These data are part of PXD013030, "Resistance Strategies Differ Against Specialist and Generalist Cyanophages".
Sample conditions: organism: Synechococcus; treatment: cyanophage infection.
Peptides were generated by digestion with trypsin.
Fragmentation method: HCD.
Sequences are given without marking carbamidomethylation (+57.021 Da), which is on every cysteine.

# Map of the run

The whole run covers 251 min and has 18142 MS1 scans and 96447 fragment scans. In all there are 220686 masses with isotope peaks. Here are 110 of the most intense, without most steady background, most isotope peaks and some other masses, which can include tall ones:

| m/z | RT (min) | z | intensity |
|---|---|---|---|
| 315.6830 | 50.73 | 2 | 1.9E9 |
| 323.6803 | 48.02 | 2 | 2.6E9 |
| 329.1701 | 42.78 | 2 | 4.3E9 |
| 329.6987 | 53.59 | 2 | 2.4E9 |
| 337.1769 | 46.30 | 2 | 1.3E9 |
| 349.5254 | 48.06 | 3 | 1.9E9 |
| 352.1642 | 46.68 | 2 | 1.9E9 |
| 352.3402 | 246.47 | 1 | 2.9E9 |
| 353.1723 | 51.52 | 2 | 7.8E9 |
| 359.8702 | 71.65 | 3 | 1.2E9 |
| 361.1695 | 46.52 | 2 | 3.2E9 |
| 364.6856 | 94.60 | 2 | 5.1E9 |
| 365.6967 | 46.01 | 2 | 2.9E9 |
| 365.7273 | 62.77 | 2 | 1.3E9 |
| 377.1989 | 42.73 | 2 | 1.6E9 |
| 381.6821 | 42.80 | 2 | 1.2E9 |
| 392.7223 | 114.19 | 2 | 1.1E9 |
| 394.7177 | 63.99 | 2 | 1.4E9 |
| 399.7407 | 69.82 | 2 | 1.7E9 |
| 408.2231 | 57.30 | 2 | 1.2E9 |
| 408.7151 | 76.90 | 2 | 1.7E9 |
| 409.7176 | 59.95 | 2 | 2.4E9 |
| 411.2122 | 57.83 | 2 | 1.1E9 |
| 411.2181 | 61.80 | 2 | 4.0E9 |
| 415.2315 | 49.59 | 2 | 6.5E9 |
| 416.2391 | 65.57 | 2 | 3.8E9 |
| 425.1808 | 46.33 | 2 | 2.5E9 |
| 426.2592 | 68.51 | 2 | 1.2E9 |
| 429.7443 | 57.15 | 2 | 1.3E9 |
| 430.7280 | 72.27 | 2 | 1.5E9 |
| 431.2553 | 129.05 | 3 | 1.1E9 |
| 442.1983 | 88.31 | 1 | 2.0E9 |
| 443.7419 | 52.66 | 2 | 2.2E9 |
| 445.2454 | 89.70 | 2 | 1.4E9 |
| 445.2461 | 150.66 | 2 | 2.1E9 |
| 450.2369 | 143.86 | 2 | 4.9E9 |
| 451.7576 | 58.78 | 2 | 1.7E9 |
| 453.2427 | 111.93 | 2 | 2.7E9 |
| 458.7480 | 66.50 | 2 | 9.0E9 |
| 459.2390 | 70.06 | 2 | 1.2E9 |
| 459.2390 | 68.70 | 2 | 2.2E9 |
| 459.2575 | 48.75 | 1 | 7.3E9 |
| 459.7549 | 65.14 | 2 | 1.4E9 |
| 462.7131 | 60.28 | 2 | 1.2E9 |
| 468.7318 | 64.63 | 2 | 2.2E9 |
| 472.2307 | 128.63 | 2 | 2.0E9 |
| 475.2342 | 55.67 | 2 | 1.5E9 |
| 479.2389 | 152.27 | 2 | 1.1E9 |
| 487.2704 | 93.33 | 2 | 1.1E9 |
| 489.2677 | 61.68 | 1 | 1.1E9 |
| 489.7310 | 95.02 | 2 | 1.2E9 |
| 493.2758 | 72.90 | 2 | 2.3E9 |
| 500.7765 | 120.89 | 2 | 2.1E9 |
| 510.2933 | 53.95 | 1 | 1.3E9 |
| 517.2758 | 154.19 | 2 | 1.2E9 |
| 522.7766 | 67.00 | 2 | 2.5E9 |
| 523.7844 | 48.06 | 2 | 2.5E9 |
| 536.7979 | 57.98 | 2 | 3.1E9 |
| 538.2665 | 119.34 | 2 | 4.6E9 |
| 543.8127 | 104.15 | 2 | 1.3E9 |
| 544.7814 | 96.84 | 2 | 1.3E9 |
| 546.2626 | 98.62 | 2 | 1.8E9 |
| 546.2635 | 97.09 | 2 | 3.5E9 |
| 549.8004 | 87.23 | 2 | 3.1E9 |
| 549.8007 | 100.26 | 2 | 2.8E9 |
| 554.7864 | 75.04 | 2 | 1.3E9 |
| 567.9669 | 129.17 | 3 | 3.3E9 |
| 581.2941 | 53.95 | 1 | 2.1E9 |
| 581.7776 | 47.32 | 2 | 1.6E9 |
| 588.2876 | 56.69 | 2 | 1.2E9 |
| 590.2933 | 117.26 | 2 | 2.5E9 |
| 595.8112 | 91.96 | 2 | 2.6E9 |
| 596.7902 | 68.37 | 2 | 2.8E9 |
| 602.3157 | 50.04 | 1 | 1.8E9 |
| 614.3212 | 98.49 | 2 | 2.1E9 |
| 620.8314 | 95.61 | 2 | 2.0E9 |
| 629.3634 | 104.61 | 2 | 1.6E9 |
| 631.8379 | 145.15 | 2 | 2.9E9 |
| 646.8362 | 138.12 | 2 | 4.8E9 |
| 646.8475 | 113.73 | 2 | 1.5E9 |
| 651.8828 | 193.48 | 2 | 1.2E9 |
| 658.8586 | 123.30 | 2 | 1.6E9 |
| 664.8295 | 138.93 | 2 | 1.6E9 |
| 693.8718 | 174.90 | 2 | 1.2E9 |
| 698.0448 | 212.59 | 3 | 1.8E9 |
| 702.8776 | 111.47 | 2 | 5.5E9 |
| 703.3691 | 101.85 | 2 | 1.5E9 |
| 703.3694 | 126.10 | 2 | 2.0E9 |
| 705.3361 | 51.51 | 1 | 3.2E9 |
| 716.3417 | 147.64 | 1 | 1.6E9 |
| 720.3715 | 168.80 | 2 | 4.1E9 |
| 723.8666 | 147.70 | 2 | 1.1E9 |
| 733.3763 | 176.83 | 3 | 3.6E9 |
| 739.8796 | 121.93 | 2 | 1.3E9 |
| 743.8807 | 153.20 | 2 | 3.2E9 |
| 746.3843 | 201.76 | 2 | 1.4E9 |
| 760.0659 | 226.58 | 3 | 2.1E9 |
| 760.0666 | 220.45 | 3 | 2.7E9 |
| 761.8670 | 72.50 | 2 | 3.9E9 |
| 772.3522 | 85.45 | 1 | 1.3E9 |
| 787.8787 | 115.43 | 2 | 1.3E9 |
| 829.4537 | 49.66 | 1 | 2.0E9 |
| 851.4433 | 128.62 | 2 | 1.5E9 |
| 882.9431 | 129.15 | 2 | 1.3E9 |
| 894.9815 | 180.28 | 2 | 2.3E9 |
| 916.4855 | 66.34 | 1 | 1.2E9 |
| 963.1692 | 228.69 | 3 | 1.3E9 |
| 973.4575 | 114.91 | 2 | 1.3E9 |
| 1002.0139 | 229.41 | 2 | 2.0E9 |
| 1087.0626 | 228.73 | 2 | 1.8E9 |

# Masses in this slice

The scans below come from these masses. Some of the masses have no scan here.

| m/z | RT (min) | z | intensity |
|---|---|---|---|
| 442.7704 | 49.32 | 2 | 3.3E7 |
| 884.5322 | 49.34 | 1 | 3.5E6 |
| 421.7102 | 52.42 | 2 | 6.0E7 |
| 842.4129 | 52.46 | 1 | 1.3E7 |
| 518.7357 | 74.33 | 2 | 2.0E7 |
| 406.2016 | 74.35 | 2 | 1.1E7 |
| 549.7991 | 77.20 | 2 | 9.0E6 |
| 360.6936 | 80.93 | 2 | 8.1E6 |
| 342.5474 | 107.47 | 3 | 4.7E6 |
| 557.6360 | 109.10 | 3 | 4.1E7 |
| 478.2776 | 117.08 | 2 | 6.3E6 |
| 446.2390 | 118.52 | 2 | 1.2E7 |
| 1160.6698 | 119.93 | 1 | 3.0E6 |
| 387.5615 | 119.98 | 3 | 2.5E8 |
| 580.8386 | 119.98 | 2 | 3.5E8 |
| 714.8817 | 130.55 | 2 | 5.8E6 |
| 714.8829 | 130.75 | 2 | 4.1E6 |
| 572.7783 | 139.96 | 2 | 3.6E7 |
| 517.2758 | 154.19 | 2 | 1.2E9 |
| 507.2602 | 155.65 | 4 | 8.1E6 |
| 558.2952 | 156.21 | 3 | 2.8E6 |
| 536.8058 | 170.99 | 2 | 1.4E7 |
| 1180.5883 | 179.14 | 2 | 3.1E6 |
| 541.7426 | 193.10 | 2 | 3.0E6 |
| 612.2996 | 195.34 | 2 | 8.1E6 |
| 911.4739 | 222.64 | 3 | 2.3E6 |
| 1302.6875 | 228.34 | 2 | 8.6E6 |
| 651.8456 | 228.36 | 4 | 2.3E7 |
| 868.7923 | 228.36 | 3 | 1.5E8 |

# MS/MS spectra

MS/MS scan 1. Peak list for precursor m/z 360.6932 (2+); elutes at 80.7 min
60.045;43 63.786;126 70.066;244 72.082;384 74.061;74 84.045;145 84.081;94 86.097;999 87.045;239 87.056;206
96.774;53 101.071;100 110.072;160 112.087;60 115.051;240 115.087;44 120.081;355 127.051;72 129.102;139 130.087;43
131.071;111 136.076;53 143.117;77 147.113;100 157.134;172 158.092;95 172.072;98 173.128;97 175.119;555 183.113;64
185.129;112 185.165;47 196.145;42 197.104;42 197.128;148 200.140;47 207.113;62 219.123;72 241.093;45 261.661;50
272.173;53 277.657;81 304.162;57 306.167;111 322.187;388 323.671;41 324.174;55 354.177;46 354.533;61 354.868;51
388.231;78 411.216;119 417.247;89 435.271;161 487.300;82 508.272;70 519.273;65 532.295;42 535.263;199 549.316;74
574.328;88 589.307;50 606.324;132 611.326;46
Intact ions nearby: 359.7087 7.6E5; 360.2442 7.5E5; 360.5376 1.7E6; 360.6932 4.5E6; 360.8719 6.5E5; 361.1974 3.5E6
Fragment matches: 175.119 -> y1 | 322.187 -> y2 | 435.271 -> y3 | 549.316 -> y4 | 115.051 -> b2 | 172.072 -> b3 | 158.092 -> y1-NH3 | 589.307 -> y5-NH3 | 323.671 -> y6-NH3²⁺ | 87.056 -> a2 | 86.097 -> Imm-L/I | 112.087 -> Imm-R-NH3 | 120.081 -> Imm-F
Possible sequences:
1. GGGNIFR (confident)

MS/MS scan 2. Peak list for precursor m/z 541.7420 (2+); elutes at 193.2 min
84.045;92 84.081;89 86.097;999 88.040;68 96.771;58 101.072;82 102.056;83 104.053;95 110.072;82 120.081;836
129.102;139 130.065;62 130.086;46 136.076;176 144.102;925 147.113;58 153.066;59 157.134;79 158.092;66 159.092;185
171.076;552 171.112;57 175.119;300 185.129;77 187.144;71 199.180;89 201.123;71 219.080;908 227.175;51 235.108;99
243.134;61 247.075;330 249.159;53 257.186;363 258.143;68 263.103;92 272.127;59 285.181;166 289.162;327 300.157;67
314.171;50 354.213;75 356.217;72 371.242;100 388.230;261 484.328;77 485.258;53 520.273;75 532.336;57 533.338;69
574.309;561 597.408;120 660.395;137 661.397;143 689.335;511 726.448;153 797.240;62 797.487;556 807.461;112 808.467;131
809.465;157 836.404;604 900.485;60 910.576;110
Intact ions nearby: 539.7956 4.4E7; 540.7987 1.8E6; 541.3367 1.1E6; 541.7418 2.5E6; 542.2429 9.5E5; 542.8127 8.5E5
Fragment matches: 175.119 -> y1 | 289.162 -> y3 | 388.230 -> y4 | 574.309 -> y5 | 689.335 -> y6 | 836.404 -> y7 | 247.075 -> b2 | 158.092 -> y1-NH3 | 88.040 -> a1 | 219.080 -> a2 | 235.108 -> internal FD-CO | 263.103 -> internal FD | 104.053 -> Imm-M | 120.081 -> Imm-F | 159.092 -> Imm-W
Possible sequences:
1. DMFDWVGGR (confident)

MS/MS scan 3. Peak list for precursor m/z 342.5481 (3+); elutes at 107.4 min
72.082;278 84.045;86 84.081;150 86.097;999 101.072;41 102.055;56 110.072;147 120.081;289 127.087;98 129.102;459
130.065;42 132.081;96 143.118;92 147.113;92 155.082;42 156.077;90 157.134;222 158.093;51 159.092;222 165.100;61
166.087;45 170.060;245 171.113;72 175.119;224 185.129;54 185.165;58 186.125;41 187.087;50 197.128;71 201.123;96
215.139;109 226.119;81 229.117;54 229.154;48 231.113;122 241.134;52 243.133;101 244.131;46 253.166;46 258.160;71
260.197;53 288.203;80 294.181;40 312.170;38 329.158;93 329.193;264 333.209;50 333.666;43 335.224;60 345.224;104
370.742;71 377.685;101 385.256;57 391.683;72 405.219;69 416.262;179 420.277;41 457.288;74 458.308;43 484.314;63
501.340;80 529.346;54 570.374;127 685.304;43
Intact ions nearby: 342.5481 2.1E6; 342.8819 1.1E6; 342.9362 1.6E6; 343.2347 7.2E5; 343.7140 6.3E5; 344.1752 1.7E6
Fragment matches: 175.119 -> y1 | 329.193 -> y3 | 165.100 -> y3²⁺ | 457.288 -> y4 | 570.374 -> y5 | 335.224 -> y6²⁺ | 370.742 -> y7²⁺ | 420.277 -> y8²⁺ | 158.093 -> y1-NH3 | 312.170 -> y3-NH3 | 258.160 -> a2 | 72.082 -> Imm-V | 84.081 -> Imm-K-NH3 | 86.097 -> Imm-L/I | 159.092 -> Imm-W
Possible sequences:
1. WVAVIKPGR (confident)

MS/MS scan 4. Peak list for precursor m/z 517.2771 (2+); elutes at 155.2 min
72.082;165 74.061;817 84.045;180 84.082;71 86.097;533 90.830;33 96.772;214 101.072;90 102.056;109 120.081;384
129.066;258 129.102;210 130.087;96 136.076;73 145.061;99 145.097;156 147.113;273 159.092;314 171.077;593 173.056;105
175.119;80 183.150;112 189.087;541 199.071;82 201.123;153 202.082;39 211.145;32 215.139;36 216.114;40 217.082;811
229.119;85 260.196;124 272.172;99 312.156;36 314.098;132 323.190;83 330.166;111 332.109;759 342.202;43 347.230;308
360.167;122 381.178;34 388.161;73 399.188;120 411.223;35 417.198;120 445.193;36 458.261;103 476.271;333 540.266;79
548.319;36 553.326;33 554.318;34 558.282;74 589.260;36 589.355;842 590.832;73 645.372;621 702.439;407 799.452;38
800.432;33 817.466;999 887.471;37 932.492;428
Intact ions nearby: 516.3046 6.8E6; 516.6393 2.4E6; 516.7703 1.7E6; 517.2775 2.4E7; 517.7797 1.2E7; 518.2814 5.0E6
Fragment matches: no ion series assigned
Possible sequences: no reliable match

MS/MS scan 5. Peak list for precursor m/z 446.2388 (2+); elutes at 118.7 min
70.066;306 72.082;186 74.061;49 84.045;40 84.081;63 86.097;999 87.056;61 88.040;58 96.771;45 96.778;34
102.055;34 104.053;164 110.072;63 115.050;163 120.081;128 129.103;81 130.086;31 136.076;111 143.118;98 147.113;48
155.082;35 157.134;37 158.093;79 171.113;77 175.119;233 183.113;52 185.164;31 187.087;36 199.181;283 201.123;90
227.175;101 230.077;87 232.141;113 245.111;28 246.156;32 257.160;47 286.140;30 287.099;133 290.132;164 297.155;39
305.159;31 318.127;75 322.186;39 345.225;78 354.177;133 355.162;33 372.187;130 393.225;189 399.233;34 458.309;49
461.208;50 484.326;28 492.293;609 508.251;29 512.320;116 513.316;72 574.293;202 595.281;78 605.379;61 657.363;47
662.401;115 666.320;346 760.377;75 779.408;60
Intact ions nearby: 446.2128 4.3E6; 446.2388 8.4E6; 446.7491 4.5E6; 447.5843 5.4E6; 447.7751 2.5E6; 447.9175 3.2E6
Fragment matches: 175.119 -> y1 | 322.186 -> y2 | 393.225 -> y3 | 492.293 -> y4 | 605.379 -> y5 | 662.401 -> y6 | 115.050 -> b2 | 230.077 -> b3 | 287.099 -> b4 | 158.093 -> y1-NH3 | 305.159 -> y2-NH3 | 87.056 -> a2 | 143.118 -> internal GI-CO | 171.113 -> internal GI | 286.140 -> internal DGI | 72.082 -> Imm-V | 86.097 -> Imm-L/I | 88.040 -> Imm-D | 120.081 -> Imm-F
Possible sequences:
1. GGDGIVAFR (confident)

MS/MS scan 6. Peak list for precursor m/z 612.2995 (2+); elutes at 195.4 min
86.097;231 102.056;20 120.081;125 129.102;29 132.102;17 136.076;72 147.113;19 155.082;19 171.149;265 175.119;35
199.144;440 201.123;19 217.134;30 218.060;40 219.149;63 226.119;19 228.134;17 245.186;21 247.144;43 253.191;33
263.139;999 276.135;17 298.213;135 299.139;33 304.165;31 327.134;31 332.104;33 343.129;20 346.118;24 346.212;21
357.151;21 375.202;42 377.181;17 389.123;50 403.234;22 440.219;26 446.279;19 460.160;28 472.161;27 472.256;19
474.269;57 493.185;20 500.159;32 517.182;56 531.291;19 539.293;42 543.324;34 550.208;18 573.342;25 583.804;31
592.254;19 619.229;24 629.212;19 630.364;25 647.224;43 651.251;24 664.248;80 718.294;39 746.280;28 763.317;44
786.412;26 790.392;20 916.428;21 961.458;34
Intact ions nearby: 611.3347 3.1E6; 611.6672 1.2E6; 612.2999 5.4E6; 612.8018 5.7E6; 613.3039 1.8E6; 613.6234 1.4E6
Fragment matches: 263.139 -> y2 | 377.181 -> y3 | 651.251 -> y6 | 199.144 -> b2 | 298.213 -> b3 | 573.342 -> b6 | 630.364 -> b7 | 790.392 -> b8 | 961.458 -> b10 | 171.149 -> a2 | 218.060 -> internal GC | 219.149 -> internal VF-CO | 247.144 -> internal VF | 276.135 -> internal FGA | 304.165 -> internal VFG | 332.104 -> internal CGN | 346.118 -> internal GAGC | 346.212 -> internal VVF | 375.202 -> internal VFGA | 389.123 -> internal GCGN | 403.234 -> internal VVFG | 120.081 -> Imm-F
Possible sequences:
1. VVVFGAGCGNPF (confident)

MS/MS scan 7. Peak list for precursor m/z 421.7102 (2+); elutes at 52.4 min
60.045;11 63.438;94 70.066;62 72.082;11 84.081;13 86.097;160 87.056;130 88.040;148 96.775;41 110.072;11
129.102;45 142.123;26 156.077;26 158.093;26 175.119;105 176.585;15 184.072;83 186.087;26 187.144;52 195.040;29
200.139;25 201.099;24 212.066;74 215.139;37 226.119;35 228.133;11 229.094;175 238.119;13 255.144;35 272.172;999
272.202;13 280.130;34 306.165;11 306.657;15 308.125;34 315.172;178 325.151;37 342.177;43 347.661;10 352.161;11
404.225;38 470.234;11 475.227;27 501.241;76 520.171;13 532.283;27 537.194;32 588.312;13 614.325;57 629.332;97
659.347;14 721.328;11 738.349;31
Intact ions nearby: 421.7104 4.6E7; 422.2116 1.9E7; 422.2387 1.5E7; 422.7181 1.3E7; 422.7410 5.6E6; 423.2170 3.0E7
Fragment matches: 175.119 -> y1 | 272.172 -> y2 | 501.241 -> y4 | 614.325 -> y5 | 229.094 -> b2 | 342.177 -> b3 | 158.093 -> y1-NH3 | 255.144 -> y2-NH3 | 212.066 -> b2-NH3 | 325.151 -> b3-NH3 | 87.056 -> a1 | 201.099 -> a2 | 200.139 -> internal NL-CO | 228.133 -> internal NL | 70.066 -> Imm-P | 86.097 -> Imm-L/I | 88.040 -> Imm-D
Possible sequences:
1. NNLNDPR (probable)

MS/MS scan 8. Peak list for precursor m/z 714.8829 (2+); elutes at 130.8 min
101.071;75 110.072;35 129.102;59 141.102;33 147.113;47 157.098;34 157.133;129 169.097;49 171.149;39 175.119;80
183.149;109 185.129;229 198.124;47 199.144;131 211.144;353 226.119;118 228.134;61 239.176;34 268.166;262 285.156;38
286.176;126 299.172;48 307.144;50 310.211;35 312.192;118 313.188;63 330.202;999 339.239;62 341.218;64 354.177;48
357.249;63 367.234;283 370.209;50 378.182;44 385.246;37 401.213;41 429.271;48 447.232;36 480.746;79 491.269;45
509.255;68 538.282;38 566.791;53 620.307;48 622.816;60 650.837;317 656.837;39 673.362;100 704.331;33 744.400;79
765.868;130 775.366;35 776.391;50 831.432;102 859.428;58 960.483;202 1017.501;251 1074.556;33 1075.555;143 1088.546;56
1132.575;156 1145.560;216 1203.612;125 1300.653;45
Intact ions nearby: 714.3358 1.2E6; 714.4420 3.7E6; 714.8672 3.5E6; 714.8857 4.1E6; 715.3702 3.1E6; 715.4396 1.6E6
Fragment matches: 147.113 -> y1 | 307.144 -> y2 | 378.182 -> y3 | 491.269 -> y4 | 620.307 -> y5 | 776.391 -> y7 | 960.483 -> y9 | 480.746 -> y9²⁺ | 1017.501 -> y10 | 509.255 -> y10²⁺ | 1088.546 -> y11 | 1145.560 -> y12 | 622.816 -> y13²⁺ | 185.129 -> b2 | 341.218 -> b4 | 129.102 -> y1-H2O | 157.133 -> a2 | 226.119 -> internal AGP | 228.134 -> internal VGA | 285.156 -> internal VGAG
Possible sequences:
1. AIVGAGPSGVELACK (confident)

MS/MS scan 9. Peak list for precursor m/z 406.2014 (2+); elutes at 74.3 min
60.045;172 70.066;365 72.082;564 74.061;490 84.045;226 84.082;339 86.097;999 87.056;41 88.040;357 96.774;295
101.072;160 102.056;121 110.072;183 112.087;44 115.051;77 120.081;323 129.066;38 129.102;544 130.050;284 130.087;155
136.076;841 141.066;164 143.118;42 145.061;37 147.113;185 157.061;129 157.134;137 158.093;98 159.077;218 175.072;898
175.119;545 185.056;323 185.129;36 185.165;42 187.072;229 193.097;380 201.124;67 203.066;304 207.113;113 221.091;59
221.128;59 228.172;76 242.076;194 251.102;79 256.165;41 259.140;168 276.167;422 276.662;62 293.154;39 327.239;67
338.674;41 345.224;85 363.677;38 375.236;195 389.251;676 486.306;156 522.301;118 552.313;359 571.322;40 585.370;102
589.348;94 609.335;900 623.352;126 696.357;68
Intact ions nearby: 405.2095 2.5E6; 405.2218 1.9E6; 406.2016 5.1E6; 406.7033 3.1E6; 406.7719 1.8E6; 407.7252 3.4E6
Fragment matches: 175.119 -> y1 | 276.167 -> y2 | 389.251 -> y3 | 552.313 -> y4 | 276.662 -> y4²⁺ | 609.335 -> y5 | 203.066 -> b2 | 158.093 -> y1-NH3 | 259.140 -> y2-NH3 | 185.056 -> b2-H2O | 242.076 -> b3-H2O | 88.040 -> a1 | 175.072 -> a2 | 145.061 -> internal SG | 193.097 -> internal GY-CO | 221.091 -> internal GY | 60.045 -> Imm-S | 74.061 -> Imm-T | 86.097 -> Imm-L/I | 112.087 -> Imm-R-NH3 | 136.076 -> Imm-Y
Possible sequences:
1. DSGYLTR (confident)

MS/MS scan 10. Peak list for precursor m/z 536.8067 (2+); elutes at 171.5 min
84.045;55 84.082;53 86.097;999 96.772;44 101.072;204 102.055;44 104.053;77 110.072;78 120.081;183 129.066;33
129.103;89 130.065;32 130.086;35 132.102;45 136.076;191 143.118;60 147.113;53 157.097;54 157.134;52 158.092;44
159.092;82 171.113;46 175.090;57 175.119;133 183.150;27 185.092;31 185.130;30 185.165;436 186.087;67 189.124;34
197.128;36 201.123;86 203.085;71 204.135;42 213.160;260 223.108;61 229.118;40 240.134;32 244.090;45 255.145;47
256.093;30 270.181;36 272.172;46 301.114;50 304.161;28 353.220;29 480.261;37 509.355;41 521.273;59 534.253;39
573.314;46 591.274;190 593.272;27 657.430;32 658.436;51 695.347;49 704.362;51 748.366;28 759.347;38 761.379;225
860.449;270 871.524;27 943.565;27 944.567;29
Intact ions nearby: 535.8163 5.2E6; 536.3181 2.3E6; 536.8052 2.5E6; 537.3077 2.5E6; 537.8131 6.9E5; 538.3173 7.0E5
Fragment matches: 175.119 -> y1 | 272.172 -> y2 | 534.253 -> y4 | 591.274 -> y5 | 704.362 -> y6 | 761.379 -> y7 | 860.449 -> y8 | 480.261 -> y9²⁺ | 213.160 -> b2 | 158.092 -> y1-NH3 | 255.145 -> y2-NH3 | 185.165 -> a2 | 129.103 -> internal VG-CO | 143.118 -> internal GL-CO | 157.097 -> internal VG | 171.113 -> internal GL | 270.181 -> internal VGL | 86.097 -> Imm-L/I | 104.053 -> Imm-M
Possible sequences:
1. LVVGLGMMPR (confident)

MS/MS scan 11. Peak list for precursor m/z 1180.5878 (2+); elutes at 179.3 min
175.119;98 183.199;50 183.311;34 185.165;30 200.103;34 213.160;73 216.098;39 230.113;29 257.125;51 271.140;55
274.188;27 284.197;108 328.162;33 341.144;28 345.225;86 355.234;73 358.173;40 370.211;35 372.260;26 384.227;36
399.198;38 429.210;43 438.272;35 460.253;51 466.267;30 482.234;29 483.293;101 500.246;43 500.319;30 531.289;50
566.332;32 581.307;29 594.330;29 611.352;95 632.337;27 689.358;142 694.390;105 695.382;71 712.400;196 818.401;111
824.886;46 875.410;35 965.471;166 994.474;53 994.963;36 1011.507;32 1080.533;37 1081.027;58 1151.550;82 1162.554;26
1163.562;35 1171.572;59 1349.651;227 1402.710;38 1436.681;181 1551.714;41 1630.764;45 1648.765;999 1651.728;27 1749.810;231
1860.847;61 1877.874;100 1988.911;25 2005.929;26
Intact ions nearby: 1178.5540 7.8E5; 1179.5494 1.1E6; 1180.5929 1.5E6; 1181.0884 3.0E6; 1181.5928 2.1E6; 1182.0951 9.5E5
Fragment matches: 175.119 -> y1 | 274.188 -> y2 | 345.225 -> y3 | 460.253 -> y4 | 531.289 -> y5 | 632.337 -> y6 | 689.358 -> y7 | 818.401 -> y8 | 965.471 -> y9 | 1151.550 -> y10 | 1551.714 -> y14 | 1648.765 -> y15 | 824.886 -> y15²⁺ | 1749.810 -> y16 | 875.410 -> y16²⁺ | 1877.874 -> y17 | 2005.929 -> y18 | 213.160 -> b2 | 284.197 -> b3 | 355.234 -> b4 | 483.293 -> b5 | 611.352 -> b6 | 712.400 -> b7 | 1630.764 -> y15-H2O | 1860.847 -> y17-NH3 | 1988.911 -> y18-NH3 | 994.963 -> y18-NH3²⁺ | 466.267 -> b5-NH3 | 594.330 -> b6-NH3 | 694.390 -> b7-H2O | 185.165 -> a2 | 1171.572 -> precursor-H2O²⁺ | 200.103 -> internal AQ | 230.113 -> internal QT | 257.125 -> internal QQ | 271.140 -> internal AAQ | 328.162 -> internal AQQ | 358.173 -> internal QQT | 384.227 -> internal LAAQ | 399.198 -> internal AAQQ | 429.210 -> internal AQQT
Possible sequences:
1. VLAAQQTPESPSWFEGTADAVR (confident)

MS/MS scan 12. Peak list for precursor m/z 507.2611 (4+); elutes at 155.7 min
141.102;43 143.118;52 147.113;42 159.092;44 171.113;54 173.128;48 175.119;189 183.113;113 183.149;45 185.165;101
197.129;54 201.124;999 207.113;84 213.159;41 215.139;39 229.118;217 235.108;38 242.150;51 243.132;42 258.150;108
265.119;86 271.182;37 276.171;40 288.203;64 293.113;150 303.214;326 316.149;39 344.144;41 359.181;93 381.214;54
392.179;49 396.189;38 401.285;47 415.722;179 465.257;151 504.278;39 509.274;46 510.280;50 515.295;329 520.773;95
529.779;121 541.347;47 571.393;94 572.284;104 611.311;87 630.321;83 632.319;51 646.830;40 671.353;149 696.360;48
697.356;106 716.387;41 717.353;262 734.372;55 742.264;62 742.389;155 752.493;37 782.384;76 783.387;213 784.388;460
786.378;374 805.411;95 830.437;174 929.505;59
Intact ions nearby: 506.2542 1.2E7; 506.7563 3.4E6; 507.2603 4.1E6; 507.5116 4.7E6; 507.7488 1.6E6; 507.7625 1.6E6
Fragment matches: 175.119 -> y1 | 303.214 -> y2 | 515.295 -> y4 | 258.150 -> y4²⁺ | 630.321 -> y5 | 717.353 -> y6 | 359.181 -> y6²⁺ | 830.437 -> y7 | 415.722 -> y7²⁺ | 929.505 -> y8 | 465.257 -> y8²⁺ | 529.779 -> y9²⁺ | 611.311 -> y10²⁺ | 646.830 -> y11²⁺ | 276.171 -> b2 | 734.372 -> b6 | 805.411 -> b7 | 520.773 -> y9-H2O²⁺ | 316.149 -> internal LSD | 392.179 -> internal YEV
Possible sequences:
1. FKEISEAYEVLSDPDKR (confident)

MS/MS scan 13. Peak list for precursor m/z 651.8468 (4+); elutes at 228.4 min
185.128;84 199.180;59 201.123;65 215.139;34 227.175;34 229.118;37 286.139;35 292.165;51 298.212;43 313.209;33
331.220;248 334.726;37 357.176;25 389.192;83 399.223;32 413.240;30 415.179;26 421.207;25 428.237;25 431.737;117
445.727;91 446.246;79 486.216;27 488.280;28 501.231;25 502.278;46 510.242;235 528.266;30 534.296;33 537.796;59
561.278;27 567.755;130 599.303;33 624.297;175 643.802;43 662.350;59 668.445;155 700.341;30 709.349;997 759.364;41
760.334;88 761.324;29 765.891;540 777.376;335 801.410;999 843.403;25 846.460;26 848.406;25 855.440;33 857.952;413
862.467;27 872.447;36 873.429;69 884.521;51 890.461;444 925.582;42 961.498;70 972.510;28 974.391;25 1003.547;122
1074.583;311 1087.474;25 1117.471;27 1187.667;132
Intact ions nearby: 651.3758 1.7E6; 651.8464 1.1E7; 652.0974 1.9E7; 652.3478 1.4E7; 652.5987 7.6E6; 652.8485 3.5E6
Fragment matches: 331.220 -> y2 | 446.246 -> y3 | 561.278 -> y4 | 510.242 -> y8²⁺ | 567.755 -> y9²⁺ | 624.297 -> y10²⁺ | 709.349 -> y12²⁺ | 765.891 -> y13²⁺ | 801.410 -> y14²⁺ | 292.165 -> b2 | 421.207 -> b3 | 534.296 -> b4 | 662.350 -> b5 | 777.376 -> b6 | 389.192 -> b6²⁺ | 890.461 -> b7 | 1003.547 -> b8 | 502.278 -> b8²⁺ | 1074.583 -> b9 | 537.796 -> b9²⁺ | 1187.667 -> b10 | 313.209 -> y2-H2O | 428.237 -> y3-H2O | 501.231 -> y8-H2O²⁺ | 1117.471 -> y9-NH3 | 643.802 -> y11-H2O²⁺ | 700.341 -> y12-H2O²⁺ | 759.364 -> b6-H2O | 872.447 -> b7-H2O | 873.429 -> b7-NH3 | 862.467 -> a7 | 185.128 -> internal IA | 199.180 -> internal II-CO | 201.123 -> internal LS | 227.175 -> internal II | 229.118 -> internal DI | 286.139 -> internal GLD | 298.212 -> internal IIA | 357.176 -> internal LQD | 399.223 -> internal LGLD | 413.240 -> internal DIIA | 486.216 -> internal ELQD
Possible sequences:
1. YKELQDIIAILGLDELSEDDRR (confident)

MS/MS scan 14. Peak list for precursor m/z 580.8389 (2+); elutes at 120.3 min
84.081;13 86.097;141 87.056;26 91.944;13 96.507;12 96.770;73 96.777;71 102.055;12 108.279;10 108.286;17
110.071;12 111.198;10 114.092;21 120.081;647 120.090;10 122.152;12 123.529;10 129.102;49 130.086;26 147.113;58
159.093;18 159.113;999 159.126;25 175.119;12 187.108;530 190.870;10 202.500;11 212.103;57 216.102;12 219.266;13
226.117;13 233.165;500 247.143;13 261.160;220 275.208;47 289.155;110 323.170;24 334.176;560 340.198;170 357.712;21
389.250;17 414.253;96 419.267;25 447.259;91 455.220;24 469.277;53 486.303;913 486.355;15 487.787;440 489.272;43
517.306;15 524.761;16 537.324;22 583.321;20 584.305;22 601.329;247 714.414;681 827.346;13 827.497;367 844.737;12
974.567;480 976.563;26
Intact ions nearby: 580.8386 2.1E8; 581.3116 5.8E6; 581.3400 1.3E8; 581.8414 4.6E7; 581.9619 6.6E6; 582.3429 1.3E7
Fragment matches: 147.113 -> y1 | 275.208 -> y2 | 389.250 -> y3 | 486.303 -> y4 | 601.329 -> y5 | 714.414 -> y6 | 357.712 -> y6²⁺ | 827.497 -> y7 | 414.253 -> y7²⁺ | 974.567 -> y8 | 487.787 -> y8²⁺ | 537.324 -> y9²⁺ | 187.108 -> b2 | 334.176 -> b3 | 447.259 -> b4 | 129.102 -> y1-H2O | 130.086 -> y1-NH3 | 469.277 -> y4-NH3 | 583.321 -> y5-H2O | 584.305 -> y5-NH3 | 159.113 -> a2 | 419.267 -> a4 | 212.103 -> internal PN | 233.165 -> internal FI-CO | 247.143 -> internal VF | 261.160 -> internal FI | 340.198 -> internal PNK | 489.272 -> internal FIID | 84.081 -> Imm-K-NH3 | 86.097 -> Imm-L/I | 87.056 -> Imm-N | 120.081 -> Imm-F
Possible sequences:
1. SVFIIDPNKK (confident)

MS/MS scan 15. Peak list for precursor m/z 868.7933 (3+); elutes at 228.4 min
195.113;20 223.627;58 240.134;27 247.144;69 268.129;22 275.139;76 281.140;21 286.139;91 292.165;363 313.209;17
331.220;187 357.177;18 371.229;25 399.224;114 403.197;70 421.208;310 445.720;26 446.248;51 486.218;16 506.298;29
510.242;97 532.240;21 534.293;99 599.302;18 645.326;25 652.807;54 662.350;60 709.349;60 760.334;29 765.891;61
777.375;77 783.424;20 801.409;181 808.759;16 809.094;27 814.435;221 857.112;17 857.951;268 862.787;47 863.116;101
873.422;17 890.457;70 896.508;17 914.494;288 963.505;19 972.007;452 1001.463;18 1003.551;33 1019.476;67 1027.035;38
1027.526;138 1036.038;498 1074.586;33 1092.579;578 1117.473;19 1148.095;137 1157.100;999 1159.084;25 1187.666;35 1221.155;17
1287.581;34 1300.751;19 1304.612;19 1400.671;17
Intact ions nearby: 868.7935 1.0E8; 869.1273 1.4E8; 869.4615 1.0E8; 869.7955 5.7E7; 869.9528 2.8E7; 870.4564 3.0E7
The same neutral mass as scan 13, at another charge and at about the same time. Recurring here: that scan's b9, b10, y2, y3, y8²⁺, y12²⁺, y13²⁺ and y14²⁺.
Fragment matches: 331.220 -> y2 | 446.248 -> y3 | 223.627 -> y3²⁺ | 281.140 -> y4²⁺ | 445.720 -> y7²⁺ | 1019.476 -> y8 | 510.242 -> y8²⁺ | 1304.612 -> y11 | 652.807 -> y11²⁺ | 709.349 -> y12²⁺ | 765.891 -> y13²⁺ | 801.409 -> y14²⁺ | 972.007 -> y17²⁺ | 1036.038 -> y18²⁺ | 1092.579 -> y19²⁺ | 1157.100 -> y20²⁺ | 1221.155 -> y21²⁺ | 814.435 -> y21³⁺ | 292.165 -> b2 | 421.208 -> b3 | 534.293 -> b4 | 662.350 -> b5 | 777.375 -> b6 | 890.457 -> b7 | 1003.551 -> b8 | 1074.586 -> b9 | 1187.666 -> b10 | 1300.751 -> b11 | 313.209 -> y2-H2O | 1001.463 -> y8-H2O | 1117.473 -> y9-NH3 | 1287.581 -> y11-NH3 | 1400.671 -> y12-NH3 | 1027.035 -> y18-H2O²⁺ | 1027.526 -> y18-NH3²⁺ | 1148.095 -> y20-H2O²⁺ | 275.139 -> b2-NH3 | 403.197 -> b3-H2O | 645.326 -> b5-NH3 | 506.298 -> a4 | 862.787 -> precursor-H2O³⁺ | 863.116 -> precursor-NH3³⁺ | 286.139 -> internal GLD | 357.177 -> internal LQD | 371.229 -> internal KEL | 399.224 -> internal LGLD | 486.218 -> internal ELQD
Possible sequences:
1. YKELQDIIAILGLDELSEDDRR (confident)

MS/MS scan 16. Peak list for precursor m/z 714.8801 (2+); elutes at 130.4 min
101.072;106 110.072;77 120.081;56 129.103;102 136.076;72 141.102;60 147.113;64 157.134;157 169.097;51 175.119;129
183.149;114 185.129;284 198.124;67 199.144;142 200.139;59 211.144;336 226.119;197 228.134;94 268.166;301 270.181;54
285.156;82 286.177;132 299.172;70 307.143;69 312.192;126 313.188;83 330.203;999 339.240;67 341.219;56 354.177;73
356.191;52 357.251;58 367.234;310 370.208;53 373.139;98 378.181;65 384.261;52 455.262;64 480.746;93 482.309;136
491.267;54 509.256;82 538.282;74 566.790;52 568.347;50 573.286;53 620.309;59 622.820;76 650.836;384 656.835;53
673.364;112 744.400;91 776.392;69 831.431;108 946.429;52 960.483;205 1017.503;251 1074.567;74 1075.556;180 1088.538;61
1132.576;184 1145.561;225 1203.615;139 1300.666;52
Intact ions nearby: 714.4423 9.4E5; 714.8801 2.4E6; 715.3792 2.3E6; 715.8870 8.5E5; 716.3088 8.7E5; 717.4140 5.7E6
The same precursor as scan 8 and at about the same time. Recurring here: that scan's y7, y9, y9²⁺, y10, y10²⁺, y11, y12 and y13²⁺.
Fragment matches: 147.113 -> y1 | 307.143 -> y2 | 378.181 -> y3 | 491.267 -> y4 | 620.309 -> y5 | 776.392 -> y7 | 960.483 -> y9 | 480.746 -> y9²⁺ | 1017.503 -> y10 | 509.256 -> y10²⁺ | 1088.538 -> y11 | 1145.561 -> y12 | 573.286 -> y12²⁺ | 622.820 -> y13²⁺ | 185.129 -> b2 | 341.219 -> b4 | 129.103 -> y1-H2O | 157.134 -> a2 | 226.119 -> internal AGP | 228.134 -> internal VGA | 270.181 -> internal IVG | 285.156 -> internal VGAG
Possible sequences:
1. AIVGAGPSGVELACK (confident)

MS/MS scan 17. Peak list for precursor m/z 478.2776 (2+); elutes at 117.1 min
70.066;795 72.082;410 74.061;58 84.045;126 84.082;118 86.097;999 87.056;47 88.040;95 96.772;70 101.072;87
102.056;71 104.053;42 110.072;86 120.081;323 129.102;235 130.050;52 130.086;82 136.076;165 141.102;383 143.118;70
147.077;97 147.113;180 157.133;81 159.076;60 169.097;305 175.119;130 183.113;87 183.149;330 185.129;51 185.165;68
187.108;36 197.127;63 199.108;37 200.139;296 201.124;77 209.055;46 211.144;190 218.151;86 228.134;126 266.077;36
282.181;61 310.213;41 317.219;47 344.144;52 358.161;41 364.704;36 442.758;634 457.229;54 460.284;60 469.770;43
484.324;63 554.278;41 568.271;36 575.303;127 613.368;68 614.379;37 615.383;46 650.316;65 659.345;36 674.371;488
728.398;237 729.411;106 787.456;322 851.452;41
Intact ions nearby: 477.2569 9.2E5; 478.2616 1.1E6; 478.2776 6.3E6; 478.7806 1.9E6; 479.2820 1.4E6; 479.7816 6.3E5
Fragment matches: 147.113 -> y1 | 218.151 -> y2 | 575.303 -> y5 | 674.371 -> y6 | 787.456 -> y7 | 442.758 -> y8²⁺ | 169.097 -> b2 | 282.181 -> b3 | 129.102 -> y1-H2O | 130.086 -> y1-NH3 | 200.139 -> y2-H2O | 201.124 -> y2-NH3 | 141.102 -> a2 | 157.133 -> internal IA-CO | 183.149 -> internal PI-CO | 185.129 -> internal IA | 211.144 -> internal PI | 310.213 -> internal PIV | 344.144 -> internal VDE | 358.161 -> internal DEI | 457.229 -> internal IVDE | 554.278 -> internal PIVDE | 70.066 -> Imm-P | 72.082 -> Imm-V | 84.045 -> Imm-E-H2O | 84.082 -> Imm-K-NH3 | 86.097 -> Imm-L/I | 88.040 -> Imm-D | 102.056 -> Imm-E
Possible sequences:
1. APIVDEIAK (confident)

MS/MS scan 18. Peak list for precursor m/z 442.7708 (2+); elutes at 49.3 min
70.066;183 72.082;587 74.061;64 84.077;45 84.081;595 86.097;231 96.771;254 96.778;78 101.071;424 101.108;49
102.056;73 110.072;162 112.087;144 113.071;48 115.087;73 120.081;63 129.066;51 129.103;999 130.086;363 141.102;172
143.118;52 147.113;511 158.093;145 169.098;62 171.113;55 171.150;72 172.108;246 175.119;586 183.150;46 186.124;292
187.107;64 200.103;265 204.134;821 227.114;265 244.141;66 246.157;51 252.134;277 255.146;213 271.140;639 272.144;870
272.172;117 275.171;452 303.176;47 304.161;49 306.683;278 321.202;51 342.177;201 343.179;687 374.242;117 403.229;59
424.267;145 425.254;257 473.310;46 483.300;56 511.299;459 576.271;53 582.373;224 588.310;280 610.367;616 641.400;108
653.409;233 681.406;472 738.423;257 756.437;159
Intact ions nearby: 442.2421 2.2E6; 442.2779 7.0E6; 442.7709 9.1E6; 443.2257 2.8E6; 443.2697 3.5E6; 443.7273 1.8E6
Fragment matches: 147.113 -> y1 | 204.134 -> y2 | 275.171 -> y3 | 374.242 -> y4 | 473.310 -> y5 | 641.400 -> y7 | 321.202 -> y7²⁺ | 244.141 -> b2 | 511.299 -> b5 | 610.367 -> b6 | 681.406 -> b7 | 738.423 -> b8 | 129.103 -> y1-H2O | 130.086 -> y1-NH3 | 186.124 -> y2-H2O | 187.107 -> y2-NH3 | 227.114 -> b2-NH3 | 582.373 -> a6 | 653.409 -> a7 | 424.267 -> internal RPAV | 70.066 -> Imm-P | 72.082 -> Imm-V | 84.081 -> Imm-K-NH3 | 101.108 -> Imm-K | 112.087 -> Imm-R-NH3
Possible sequences:
1. SRPAVVAGK (confident)

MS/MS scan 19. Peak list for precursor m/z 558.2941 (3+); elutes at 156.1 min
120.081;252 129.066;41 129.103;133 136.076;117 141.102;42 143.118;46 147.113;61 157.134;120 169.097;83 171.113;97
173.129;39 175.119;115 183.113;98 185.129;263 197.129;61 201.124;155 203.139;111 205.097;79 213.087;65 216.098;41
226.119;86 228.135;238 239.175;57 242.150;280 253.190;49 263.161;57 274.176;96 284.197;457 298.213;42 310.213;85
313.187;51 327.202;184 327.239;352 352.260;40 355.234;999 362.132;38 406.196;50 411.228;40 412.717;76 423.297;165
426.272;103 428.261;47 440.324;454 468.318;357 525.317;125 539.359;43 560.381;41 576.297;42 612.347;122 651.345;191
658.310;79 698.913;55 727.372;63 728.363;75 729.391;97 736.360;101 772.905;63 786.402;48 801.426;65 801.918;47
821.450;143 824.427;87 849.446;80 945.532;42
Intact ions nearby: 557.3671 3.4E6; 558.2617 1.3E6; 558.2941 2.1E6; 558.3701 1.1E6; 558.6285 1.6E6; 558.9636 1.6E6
Fragment matches: no ion series assigned
Possible sequences: not identified

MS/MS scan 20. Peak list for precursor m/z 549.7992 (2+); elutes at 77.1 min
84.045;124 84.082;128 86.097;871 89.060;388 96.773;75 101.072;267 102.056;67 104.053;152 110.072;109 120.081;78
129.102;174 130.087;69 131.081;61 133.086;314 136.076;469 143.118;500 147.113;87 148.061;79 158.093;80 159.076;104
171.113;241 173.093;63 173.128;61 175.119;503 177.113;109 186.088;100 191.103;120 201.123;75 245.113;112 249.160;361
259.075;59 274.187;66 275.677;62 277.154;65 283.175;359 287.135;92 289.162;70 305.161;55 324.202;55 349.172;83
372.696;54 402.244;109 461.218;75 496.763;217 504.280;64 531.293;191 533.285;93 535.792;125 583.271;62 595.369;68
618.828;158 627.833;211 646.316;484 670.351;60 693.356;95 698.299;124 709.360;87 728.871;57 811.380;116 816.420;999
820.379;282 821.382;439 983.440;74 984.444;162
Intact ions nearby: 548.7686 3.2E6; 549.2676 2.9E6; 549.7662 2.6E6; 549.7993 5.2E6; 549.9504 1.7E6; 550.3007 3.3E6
Fragment matches: no ion series assigned
Possible sequences: none found

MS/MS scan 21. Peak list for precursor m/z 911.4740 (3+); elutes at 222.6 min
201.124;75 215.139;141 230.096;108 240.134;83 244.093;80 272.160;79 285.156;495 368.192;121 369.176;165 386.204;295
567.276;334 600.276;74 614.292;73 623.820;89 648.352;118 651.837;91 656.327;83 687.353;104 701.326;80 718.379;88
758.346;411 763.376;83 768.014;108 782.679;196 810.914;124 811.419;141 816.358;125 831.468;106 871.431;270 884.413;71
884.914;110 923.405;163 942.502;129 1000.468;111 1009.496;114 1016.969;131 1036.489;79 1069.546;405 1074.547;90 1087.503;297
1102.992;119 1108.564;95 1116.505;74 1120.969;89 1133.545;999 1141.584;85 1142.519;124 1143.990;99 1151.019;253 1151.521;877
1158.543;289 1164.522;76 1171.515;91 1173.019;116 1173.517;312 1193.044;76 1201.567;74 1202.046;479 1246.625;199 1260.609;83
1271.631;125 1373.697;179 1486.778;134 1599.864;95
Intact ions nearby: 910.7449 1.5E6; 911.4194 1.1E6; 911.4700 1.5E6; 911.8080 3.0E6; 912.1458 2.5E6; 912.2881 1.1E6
Fragment matches: 648.352 -> y6 | 763.376 -> y7 | 923.405 -> y8 | 1036.489 -> y9 | 1133.545 -> y10 | 567.276 -> y10²⁺ | 1246.625 -> y11 | 623.820 -> y11²⁺ | 718.379 -> b6 | 831.468 -> b7 | 1074.547 -> b9 | 651.837 -> b11²⁺ | 1373.697 -> b12 | 687.353 -> b12²⁺ | 1486.778 -> b13 | 1599.864 -> b14 | 1069.546 -> y10-CH4SO | 1116.505 -> y10-NH3 | 215.139 -> a2
Possible sequences:
1. IEKFEAIDQIDAILPLCDGVM(ox)VAR (probable)

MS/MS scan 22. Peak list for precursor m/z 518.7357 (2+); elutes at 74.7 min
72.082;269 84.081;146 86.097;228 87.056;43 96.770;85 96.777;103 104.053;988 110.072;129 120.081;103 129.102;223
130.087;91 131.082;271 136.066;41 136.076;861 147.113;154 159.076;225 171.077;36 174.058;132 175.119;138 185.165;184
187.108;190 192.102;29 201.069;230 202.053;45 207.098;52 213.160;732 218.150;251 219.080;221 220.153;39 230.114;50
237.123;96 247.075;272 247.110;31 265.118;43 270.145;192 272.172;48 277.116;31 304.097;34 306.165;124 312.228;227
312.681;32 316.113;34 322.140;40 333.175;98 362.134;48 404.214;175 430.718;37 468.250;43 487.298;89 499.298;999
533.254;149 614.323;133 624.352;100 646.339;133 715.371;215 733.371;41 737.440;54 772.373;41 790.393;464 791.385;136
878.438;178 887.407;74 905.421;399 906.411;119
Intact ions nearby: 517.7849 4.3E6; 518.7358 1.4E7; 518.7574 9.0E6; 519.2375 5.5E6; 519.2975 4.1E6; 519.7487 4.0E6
Fragment matches: 147.113 -> y1 | 218.150 -> y2 | 333.175 -> y3 | 404.214 -> y4 | 533.254 -> y5 | 646.339 -> y6 | 733.371 -> y7 | 790.393 -> y8 | 905.421 -> y9 | 247.075 -> b2 | 304.097 -> b3 | 129.102 -> y1-H2O | 130.087 -> y1-NH3 | 715.371 -> y7-H2O | 772.373 -> y8-H2O | 887.407 -> y9-H2O | 219.080 -> a2 | 316.113 -> internal EAD | 84.081 -> Imm-K-NH3 | 86.097 -> Imm-L/I | 104.053 -> Imm-M
Possible sequences:
1. MDGSLEADAK (confident)

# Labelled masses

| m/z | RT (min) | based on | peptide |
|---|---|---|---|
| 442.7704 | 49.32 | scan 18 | SRPAVVAGK |
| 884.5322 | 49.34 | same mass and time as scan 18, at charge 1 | SRPAVVAGK |
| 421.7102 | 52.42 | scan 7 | NNLNDPR |
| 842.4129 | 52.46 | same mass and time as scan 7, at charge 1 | NNLNDPR |
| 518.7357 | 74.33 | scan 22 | MDGSLEADAK |
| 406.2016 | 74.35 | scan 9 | DSGYLTR |
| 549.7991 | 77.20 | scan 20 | not assigned |
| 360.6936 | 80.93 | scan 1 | GGGNIFR |
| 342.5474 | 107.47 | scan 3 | WVAVIKPGR |
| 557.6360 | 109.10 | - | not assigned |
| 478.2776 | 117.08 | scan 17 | APIVDEIAK |
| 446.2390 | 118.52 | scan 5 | GGDGIVAFR |
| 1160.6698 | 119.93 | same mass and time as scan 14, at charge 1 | SVFIIDPNKK |
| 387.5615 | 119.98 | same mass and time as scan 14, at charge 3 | SVFIIDPNKK |
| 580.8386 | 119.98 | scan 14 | SVFIIDPNKK |
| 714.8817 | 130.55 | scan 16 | AIVGAGPSGVELACK |
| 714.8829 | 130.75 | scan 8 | AIVGAGPSGVELACK |
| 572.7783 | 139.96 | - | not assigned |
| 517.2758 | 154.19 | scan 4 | not assigned |
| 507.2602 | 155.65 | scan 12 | FKEISEAYEVLSDPDKR |
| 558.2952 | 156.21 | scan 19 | not assigned |
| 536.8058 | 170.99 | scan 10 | LVVGLGMMPR |
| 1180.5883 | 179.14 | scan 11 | VLAAQQTPESPSWFEGTADAVR |
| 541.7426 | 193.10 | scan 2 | DMFDWVGGR |
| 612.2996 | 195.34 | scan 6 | VVVFGAGCGNPF |
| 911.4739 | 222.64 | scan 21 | IEKFEAIDQIDAILPLCDGVM(ox)VAR |
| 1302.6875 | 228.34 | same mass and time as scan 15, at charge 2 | YKELQDIIAILGLDELSEDDRR |
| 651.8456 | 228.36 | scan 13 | YKELQDIIAILGLDELSEDDRR |
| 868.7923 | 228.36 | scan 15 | YKELQDIIAILGLDELSEDDRR |